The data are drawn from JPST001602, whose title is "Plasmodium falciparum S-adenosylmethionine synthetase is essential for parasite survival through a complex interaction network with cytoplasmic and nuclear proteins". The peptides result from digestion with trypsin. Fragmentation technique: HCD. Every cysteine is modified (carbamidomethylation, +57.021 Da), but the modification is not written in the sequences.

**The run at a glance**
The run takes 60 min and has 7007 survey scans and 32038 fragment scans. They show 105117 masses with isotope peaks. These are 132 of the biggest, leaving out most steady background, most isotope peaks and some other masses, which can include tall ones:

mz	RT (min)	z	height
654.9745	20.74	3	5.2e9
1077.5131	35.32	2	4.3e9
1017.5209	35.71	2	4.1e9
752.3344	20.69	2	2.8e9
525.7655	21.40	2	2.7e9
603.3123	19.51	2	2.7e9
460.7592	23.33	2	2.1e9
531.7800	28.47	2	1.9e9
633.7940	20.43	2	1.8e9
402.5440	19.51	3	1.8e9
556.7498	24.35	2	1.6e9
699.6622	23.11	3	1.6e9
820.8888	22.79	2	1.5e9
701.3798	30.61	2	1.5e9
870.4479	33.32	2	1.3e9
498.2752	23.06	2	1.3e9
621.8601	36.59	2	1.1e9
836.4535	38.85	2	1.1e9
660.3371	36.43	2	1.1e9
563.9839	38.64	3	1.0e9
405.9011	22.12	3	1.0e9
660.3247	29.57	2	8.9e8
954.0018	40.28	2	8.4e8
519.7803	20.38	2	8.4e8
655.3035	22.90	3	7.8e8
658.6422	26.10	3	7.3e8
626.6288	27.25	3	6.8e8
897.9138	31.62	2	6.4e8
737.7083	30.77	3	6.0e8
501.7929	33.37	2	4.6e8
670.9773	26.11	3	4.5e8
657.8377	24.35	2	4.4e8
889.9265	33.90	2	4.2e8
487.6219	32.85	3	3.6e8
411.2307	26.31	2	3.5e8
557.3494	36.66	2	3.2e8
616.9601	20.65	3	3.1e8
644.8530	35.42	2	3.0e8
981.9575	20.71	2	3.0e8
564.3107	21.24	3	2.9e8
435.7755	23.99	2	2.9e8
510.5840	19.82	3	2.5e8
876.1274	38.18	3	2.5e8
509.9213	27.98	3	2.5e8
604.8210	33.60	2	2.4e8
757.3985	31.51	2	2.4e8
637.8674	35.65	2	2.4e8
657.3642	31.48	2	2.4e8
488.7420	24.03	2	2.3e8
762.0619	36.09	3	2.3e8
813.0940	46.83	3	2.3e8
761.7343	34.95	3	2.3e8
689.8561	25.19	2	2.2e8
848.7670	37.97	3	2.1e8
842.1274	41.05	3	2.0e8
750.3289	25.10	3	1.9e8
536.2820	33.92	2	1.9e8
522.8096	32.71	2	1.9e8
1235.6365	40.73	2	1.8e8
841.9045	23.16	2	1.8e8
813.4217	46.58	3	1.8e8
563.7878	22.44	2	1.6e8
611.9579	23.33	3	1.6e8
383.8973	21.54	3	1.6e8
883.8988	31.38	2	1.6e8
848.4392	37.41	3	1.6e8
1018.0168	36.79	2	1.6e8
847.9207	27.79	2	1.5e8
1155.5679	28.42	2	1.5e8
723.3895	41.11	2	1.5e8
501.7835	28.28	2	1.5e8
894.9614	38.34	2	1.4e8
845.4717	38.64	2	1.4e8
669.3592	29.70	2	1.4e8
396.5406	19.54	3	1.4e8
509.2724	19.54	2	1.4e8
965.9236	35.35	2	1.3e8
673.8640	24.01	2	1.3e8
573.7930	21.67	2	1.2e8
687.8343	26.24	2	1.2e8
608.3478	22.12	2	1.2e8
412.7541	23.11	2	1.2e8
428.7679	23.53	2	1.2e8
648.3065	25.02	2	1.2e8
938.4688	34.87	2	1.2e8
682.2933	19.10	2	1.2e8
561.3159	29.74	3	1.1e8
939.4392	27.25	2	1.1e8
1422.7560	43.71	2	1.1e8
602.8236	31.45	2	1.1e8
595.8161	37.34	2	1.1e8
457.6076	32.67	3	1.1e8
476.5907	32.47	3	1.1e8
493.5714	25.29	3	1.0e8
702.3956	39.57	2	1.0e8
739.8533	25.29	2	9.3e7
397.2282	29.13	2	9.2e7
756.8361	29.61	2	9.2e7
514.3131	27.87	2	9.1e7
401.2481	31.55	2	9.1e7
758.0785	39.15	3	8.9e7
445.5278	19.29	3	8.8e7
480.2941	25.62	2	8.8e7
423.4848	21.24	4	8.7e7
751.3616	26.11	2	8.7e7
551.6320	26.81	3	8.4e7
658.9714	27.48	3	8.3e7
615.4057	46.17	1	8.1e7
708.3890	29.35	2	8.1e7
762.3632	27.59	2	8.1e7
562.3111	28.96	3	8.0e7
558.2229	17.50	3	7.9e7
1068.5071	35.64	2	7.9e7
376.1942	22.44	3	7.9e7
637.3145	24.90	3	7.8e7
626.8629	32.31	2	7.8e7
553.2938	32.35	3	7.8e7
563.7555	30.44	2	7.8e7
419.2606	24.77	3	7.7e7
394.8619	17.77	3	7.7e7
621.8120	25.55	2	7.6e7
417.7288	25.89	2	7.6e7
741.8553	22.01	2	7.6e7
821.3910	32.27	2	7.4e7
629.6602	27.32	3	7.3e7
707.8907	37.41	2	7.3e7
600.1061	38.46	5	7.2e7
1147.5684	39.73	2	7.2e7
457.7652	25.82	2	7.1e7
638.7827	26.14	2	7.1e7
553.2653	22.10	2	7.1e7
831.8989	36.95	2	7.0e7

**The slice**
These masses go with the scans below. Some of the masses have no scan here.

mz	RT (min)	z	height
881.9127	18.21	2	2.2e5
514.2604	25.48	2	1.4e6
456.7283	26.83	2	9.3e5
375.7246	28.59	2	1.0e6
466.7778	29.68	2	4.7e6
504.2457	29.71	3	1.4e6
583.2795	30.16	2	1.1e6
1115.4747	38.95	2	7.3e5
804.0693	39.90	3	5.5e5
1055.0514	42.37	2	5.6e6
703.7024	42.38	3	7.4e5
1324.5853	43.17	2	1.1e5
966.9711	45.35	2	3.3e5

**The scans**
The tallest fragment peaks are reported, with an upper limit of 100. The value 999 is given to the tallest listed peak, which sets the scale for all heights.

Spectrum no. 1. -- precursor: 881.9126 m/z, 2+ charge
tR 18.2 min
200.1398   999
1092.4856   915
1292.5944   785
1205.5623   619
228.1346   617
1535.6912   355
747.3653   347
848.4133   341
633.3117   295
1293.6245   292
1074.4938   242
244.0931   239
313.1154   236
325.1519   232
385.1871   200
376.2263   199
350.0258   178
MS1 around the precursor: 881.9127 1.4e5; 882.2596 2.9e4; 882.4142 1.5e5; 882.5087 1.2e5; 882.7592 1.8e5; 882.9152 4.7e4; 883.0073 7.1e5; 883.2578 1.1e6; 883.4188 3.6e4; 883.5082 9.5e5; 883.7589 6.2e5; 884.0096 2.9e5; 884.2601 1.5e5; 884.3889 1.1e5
Candidates, best first:
#1 NLNESIDETNEQQTK - 0.99
Fragment assignments:
- y3, 376.2263
- y5, 633.3117
- y6, 747.3653
- y7, 848.4133
- y9, 1092.4856
- y10, 1205.5623
- y11, 1292.5944
- y13, 1535.6912
- b2, 228.1346
- b3-NH3, 325.1519
- a2, 200.1398
- int(NE), 244.0931

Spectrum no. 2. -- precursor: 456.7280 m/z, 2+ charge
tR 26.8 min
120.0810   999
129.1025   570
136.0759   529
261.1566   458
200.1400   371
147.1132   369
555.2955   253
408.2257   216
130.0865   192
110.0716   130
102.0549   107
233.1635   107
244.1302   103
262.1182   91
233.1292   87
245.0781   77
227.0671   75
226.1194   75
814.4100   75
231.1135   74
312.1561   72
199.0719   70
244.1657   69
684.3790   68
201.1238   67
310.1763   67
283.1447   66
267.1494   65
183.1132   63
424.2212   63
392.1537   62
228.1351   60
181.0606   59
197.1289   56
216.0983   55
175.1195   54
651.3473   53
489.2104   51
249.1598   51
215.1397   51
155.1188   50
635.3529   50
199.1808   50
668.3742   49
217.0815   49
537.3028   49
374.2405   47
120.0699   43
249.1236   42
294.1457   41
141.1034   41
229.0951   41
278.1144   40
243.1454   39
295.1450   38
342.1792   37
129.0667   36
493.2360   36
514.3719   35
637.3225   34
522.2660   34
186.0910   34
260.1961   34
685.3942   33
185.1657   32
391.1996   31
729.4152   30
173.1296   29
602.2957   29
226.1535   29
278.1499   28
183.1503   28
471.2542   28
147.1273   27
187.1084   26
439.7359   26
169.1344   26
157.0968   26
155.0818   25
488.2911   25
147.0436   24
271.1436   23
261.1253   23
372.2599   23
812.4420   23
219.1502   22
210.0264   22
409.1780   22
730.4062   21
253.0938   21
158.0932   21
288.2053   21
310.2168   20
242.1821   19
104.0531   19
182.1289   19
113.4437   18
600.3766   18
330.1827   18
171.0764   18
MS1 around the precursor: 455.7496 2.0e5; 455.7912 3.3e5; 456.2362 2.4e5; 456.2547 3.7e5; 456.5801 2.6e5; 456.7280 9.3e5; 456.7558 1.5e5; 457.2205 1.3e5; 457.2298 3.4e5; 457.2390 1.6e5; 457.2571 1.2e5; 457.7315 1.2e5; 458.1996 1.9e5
Candidates, best first:
#1 EDIFFNK - 0.95
Fragment assignments:
- y1, 147.1132
- y2, 261.1566
- y3, 408.2257
- y4, 555.2955
- y4^2, 278.1499
- y5, 668.3742
- b2, 245.0781
- y1-H2O, 129.1025
- y1-NH3, 130.0865
- y2-H2O, 243.1454
- y2-NH3, 244.1302
- y3-NH3, 391.1996
- y5-NH3, 651.3473
- b2-H2O, 227.0671
- a1, 102.0549
- a2, 217.0815
- F immonium, 120.0810

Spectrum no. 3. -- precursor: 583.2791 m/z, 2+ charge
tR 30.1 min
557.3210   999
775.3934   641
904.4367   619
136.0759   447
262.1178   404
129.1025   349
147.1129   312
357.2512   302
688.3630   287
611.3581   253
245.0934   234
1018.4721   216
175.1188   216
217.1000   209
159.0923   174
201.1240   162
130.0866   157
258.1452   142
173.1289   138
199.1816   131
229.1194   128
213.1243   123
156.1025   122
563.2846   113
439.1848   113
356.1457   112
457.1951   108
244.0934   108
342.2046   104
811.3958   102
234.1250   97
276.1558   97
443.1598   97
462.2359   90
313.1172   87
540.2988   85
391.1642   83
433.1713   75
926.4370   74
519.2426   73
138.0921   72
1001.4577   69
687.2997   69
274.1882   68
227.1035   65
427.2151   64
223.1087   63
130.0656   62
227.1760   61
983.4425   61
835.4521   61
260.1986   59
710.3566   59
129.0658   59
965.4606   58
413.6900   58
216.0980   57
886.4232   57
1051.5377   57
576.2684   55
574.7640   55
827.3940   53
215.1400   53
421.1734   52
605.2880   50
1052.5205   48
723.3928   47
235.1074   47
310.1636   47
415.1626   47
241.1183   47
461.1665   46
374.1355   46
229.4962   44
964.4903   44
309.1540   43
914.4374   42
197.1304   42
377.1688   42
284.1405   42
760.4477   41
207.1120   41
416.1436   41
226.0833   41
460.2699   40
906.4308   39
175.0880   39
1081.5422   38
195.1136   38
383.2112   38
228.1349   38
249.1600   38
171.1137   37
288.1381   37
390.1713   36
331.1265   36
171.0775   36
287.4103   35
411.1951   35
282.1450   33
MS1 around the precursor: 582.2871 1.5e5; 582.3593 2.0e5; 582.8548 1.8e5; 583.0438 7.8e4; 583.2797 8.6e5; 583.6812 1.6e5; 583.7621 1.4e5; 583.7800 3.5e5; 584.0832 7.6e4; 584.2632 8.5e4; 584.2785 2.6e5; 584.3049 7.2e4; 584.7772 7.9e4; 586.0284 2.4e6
Candidates, best first:
#1 FNESMPWVR - 0.99
Fragment assignments:
- y1, 175.1188
- y2, 274.1882
- y3, 460.2699
- y4, 557.3210
- y5, 688.3630
- y6, 775.3934
- y7, 904.4367
- y8, 1018.4721
- b2, 262.1178
- b3, 391.1642
- y4-NH3, 540.2988
- y7-H2O, 886.4232
- y8-NH3, 1001.4577
- b2-NH3, 245.0934
- b3-NH3, 374.1355
- b4-NH3, 461.1665
- a2, 234.1250
- prec-NH3^2, 574.7640
- int(NES-H2O), 313.1172
- int(NES), 331.1265
- int(PWV), 383.2112
- W immonium, 159.0923

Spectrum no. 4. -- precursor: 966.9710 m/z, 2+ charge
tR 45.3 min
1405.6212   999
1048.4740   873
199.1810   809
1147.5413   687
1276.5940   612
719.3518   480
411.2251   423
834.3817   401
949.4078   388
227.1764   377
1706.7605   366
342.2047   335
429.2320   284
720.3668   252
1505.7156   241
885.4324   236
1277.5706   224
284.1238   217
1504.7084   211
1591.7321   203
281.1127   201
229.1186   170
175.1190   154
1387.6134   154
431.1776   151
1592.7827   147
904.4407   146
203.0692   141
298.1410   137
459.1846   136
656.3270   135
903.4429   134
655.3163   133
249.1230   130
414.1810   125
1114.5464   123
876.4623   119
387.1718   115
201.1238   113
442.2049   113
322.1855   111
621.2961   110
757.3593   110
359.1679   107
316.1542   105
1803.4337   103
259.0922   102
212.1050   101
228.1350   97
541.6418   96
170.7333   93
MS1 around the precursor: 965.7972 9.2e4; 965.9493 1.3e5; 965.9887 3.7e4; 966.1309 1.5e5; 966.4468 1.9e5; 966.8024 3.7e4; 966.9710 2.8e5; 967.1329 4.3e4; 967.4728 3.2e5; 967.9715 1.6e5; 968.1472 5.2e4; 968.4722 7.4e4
Candidates, best first:
#1 LIDSVEEVVDDFYSFR - 0.99
Fragment assignments:
- y1, 175.1190
- y2, 322.1855
- y5, 719.3518
- y6, 834.3817
- y7, 949.4078
- y8, 1048.4740
- y9, 1147.5413
- y10, 1276.5940
- y11, 1405.6212
- y12, 1504.7084
- y13, 1591.7321
- y14, 1706.7605
- b2, 227.1764
- b3, 342.2047
- b4, 429.2320
- y11-H2O, 1387.6134
- b4-H2O, 411.2251
- a2, 199.1810
- int(ID-CO), 201.1238
- int(ID), 229.1186
- int(EE), 259.0922
- int(DSVE), 431.1776
- y12 isotope, 1505.7156

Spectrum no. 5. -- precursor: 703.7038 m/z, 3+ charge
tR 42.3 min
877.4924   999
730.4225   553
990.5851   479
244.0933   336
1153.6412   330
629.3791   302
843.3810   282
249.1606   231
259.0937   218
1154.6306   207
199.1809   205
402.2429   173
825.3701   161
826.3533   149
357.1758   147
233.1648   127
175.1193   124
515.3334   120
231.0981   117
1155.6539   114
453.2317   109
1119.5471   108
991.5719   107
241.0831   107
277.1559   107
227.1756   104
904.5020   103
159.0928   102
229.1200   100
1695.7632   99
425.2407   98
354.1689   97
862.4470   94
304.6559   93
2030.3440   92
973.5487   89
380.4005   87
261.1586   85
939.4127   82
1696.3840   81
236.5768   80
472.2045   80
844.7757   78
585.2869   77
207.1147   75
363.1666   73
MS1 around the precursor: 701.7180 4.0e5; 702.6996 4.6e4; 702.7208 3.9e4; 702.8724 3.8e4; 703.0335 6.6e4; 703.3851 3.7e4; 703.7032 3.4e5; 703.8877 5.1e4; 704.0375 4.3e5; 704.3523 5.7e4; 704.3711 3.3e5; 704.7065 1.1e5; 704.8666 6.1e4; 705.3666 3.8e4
Candidates, best first:
#1 EEIVENEIYIFTNINIR - 0.99
Fragment assignments:
- y1, 175.1193
- y3, 402.2429
- y4, 515.3334
- y5, 629.3791
- y6, 730.4225
- y7, 877.4924
- y8, 990.5851
- y9, 1153.6412
- b2, 259.0937
- b7, 843.3810
- y8-NH3, 973.5487
- b2-H2O, 241.0831
- b3-H2O, 354.1689
- b4-H2O, 453.2317
- b7-H2O, 825.3701
- b7-NH3, 826.3533
- a2, 231.0981
- int(VE), 229.1200
- int(IF-CO), 233.1648
- int(EN), 244.0933
- int(IY-CO), 249.1606
- int(IF), 261.1586
- int(IY), 277.1559
- int(NEI), 357.1758
- int(FTN), 363.1666
- int(VENE), 472.2045

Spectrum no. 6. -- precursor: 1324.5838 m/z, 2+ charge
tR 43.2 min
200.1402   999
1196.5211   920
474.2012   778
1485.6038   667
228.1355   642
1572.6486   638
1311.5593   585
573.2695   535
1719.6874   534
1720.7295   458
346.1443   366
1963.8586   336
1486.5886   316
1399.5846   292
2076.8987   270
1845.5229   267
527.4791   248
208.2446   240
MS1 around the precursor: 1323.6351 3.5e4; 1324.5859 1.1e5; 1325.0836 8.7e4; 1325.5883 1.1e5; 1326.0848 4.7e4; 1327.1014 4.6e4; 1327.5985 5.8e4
Candidates, best first:
#1 NIMDVLNEFSSSN[Deamidated]GMNENFDELK - 0.85
#2 another sequence or form - 0.15
Fragment assignments:
- y10, 1196.5211
- y11, 1311.5593
- y13, 1485.6038
- y14, 1572.6486
- y15, 1719.6874
- b2, 228.1355
- b4, 474.2012
- b5, 573.2695
- a2, 200.1402
- int(MDV), 346.1443

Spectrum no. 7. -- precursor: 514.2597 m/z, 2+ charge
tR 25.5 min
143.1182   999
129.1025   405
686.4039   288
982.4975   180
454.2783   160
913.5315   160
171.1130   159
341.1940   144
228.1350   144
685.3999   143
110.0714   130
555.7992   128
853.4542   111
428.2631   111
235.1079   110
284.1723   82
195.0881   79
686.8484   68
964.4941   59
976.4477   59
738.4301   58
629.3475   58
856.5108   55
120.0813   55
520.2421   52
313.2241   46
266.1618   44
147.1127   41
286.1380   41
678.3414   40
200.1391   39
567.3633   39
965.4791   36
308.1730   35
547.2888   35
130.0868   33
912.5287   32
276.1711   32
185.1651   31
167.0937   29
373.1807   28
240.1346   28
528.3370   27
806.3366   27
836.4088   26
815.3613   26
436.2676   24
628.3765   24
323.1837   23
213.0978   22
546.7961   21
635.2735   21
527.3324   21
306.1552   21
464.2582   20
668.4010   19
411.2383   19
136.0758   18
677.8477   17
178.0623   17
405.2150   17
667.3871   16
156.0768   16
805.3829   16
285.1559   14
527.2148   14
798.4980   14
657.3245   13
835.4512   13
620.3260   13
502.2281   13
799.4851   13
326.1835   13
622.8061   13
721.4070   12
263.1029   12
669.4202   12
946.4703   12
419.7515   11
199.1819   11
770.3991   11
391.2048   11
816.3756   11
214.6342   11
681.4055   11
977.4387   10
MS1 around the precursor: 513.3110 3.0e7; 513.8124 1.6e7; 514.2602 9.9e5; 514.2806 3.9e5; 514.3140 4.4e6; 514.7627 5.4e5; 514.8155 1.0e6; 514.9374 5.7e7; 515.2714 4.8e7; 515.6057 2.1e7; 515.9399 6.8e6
Candidates, best first: no peptide assigned

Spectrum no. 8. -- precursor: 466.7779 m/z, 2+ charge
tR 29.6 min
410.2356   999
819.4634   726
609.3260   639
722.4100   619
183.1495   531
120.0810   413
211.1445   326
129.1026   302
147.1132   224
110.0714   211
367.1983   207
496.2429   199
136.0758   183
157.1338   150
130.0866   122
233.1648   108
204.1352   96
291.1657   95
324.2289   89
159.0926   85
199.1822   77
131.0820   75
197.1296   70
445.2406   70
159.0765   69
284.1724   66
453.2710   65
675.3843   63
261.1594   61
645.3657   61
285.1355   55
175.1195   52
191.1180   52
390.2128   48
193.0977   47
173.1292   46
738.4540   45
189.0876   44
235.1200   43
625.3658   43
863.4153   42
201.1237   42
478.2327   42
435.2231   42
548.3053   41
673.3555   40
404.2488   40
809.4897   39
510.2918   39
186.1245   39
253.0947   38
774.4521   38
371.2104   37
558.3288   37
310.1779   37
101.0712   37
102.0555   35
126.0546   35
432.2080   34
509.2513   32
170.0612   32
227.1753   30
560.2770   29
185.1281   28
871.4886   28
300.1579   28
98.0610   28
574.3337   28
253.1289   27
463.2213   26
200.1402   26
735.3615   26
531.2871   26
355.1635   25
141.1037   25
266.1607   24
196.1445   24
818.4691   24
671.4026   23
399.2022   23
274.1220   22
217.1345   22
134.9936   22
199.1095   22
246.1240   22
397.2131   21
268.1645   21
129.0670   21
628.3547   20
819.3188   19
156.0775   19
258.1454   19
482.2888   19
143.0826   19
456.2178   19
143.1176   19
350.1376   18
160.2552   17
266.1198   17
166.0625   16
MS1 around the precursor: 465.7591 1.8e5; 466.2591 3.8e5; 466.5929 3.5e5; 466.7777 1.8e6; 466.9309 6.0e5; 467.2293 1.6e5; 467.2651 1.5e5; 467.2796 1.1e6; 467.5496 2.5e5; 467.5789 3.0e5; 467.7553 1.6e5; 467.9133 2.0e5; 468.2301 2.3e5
Candidates, best first:
#1 IPLLEGYK - 0.99
Fragment assignments:
- y1, 147.1132
- y2, 310.1779
- y3, 367.1983
- y4, 496.2429
- y5, 609.3260
- y6, 722.4100
- y7, 819.4634
- y7^2, 410.2356
- b2, 211.1445
- b3, 324.2289
- y1-H2O, 129.1026
- y1-NH3, 130.0866
- y4-H2O, 478.2327
- a2, 183.1495
- int(LL-CO), 199.1822
- int(LL), 227.1753
- int(LEG), 300.1579
- int(EGY), 350.1376
- int(PLLE), 453.2710
- int(LEGY), 463.2213
- int(PLLEG), 510.2918
- int(PLLEGY), 673.3555
- E immonium, 102.0555
- Y immonium, 136.0758

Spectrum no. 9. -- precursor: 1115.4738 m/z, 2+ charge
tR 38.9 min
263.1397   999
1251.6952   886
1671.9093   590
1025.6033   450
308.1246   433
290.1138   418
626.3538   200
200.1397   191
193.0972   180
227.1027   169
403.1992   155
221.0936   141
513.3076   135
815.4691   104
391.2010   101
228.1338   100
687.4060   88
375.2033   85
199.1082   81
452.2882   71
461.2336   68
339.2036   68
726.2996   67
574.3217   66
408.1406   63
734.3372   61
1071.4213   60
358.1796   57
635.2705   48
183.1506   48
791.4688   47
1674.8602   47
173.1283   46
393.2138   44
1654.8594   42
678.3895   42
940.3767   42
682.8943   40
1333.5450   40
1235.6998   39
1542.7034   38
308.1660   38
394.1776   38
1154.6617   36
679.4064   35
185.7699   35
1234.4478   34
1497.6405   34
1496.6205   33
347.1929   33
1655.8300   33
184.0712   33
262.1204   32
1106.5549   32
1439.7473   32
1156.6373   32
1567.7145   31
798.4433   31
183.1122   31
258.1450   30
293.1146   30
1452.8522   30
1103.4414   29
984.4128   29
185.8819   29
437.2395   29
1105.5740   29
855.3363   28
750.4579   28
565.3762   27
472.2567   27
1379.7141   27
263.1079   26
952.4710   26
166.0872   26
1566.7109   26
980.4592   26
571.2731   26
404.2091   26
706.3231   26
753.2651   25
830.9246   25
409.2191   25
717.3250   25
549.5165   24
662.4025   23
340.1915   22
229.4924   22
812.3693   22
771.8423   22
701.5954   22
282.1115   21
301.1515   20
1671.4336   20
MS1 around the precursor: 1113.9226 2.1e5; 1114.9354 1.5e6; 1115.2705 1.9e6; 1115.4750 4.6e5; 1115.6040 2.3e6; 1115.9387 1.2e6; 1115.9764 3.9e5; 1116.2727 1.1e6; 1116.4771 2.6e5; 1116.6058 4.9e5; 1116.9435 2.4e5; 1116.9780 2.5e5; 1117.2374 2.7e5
Candidates, best first:
#1 NLYEDVYSEEKGDMYMPF - 0.99
Fragment assignments:
- y1, 166.0872
- y2, 263.1397
- y3, 394.1776
- y11, 1333.5450
- y12, 1496.6205
- b2, 228.1338
- b3, 391.2010
- b5, 635.2705
- b6, 734.3372
- b8, 984.4128
- b13^2, 771.8423
- a2, 200.1397
- int(KGD), 301.1515
- int(YED), 408.1406

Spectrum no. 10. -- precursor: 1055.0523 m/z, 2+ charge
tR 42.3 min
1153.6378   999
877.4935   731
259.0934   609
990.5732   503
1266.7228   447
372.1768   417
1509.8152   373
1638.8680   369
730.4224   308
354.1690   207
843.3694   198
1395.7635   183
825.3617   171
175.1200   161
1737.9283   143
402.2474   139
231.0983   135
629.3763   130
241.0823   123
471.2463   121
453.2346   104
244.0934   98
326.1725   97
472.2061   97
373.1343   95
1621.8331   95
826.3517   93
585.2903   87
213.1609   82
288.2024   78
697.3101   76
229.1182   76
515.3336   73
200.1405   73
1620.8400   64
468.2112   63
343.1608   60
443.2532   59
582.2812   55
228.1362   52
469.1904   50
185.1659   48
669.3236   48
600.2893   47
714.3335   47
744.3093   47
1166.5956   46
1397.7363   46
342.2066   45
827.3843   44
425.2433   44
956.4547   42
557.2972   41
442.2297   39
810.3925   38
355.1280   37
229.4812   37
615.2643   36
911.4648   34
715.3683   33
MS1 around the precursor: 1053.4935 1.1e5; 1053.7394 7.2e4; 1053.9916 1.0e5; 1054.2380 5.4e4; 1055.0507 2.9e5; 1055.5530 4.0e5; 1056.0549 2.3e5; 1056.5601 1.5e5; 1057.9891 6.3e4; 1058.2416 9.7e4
Same neutral mass as scan 5, at another charge and at about the same time. Recurring here: that scan's y1, y3, y4, y5, y6, y7, y8 and y9.
Candidates, best first:
#1 EEIVENEIYIFTNINIR - 0.99
Fragment assignments:
- y1, 175.1200
- y2, 288.2024
- y3, 402.2474
- y4, 515.3336
- y5, 629.3763
- y6, 730.4224
- y7, 877.4935
- y8, 990.5732
- y9, 1153.6378
- y10, 1266.7228
- y11, 1395.7635
- y12, 1509.8152
- y13, 1638.8680
- y14, 1737.9283
- b2, 259.0934
- b3, 372.1768
- b4, 471.2463
- b5, 600.2893
- b6, 714.3335
- b7, 843.3694
- b8, 956.4547
- y13-H2O, 1620.8400
- y13-NH3, 1621.8331
- b2-H2O, 241.0823
- b3-H2O, 354.1690
- b4-H2O, 453.2346
- b5-H2O, 582.2812
- b6-NH3, 697.3101
- b7-H2O, 825.3617
- b7-NH3, 826.3517
- a2, 231.0983
- a4, 443.2532
- int(IV-CO), 185.1659
- int(NI-CO), 200.1405
- int(IV), 213.1609
- int(NI), 228.1362
- int(VE), 229.1182
- int(EN), 244.0934
- int(VEN), 343.1608
- int(ENE-H2O), 355.1280
- int(ENE), 373.1343
- int(VENE), 472.2061

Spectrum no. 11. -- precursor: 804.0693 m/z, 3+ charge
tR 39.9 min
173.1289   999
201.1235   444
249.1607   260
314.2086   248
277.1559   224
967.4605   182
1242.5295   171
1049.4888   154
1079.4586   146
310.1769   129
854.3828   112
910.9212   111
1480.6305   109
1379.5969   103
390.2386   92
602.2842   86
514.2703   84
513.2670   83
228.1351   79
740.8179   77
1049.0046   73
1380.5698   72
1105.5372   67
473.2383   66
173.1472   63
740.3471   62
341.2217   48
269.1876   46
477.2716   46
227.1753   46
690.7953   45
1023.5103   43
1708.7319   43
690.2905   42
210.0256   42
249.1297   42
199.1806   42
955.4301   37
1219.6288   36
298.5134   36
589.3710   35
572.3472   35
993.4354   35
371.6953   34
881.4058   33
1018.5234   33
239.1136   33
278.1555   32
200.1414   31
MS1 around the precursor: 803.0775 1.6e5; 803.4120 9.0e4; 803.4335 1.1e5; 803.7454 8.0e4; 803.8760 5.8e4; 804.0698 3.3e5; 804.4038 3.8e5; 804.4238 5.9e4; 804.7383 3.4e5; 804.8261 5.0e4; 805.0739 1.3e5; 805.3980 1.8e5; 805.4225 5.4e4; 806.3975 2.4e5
Candidates, best first:
#1 SILYLLNLTHYSSSTDEYYK - 0.99
Fragment assignments:
- y2, 310.1769
- y3, 473.2383
- y4, 602.2842
- y9, 1079.4586
- y10, 1242.5295
- y11, 1379.5969
- y11^2, 690.2905
- y12, 1480.6305
- y12^2, 740.8179
- y14^2, 854.3828
- y15^2, 910.9212
- y16^2, 967.4605
- y17^2, 1049.0046
- y18^2, 1105.5372
- b2, 201.1235
- b3, 314.2086
- b4, 477.2716
- b5-H2O, 572.3472
- a2, 173.1289
- int(IL-CO), 199.1806
- int(LN-CO), 200.1414
- int(IL), 227.1753
- int(LN), 228.1351
- int(TH), 239.1136
- int(LY-CO), 249.1607
- int(LY), 277.1559
- int(LLN), 341.2217
- int(ILY), 390.2386
- y11^2 isotope, 690.7953

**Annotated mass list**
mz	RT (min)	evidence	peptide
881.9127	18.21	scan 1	NLNESIDETNEQQTK
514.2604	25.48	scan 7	no label
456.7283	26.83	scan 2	EDIFFNK
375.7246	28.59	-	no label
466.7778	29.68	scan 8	IPLLEGYK
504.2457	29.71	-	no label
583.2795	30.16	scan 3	FNESMPWVR
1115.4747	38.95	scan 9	NLYEDVYSEEKGDMYMPF
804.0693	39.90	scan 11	SILYLLNLTHYSSSTDEYYK
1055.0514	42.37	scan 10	EEIVENEIYIFTNINIR
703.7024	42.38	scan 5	EEIVENEIYIFTNINIR
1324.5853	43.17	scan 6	NIMDVLNEFSSSN[Deamidated]GMNENFDELK
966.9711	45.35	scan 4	LIDSVEEVVDDFYSFR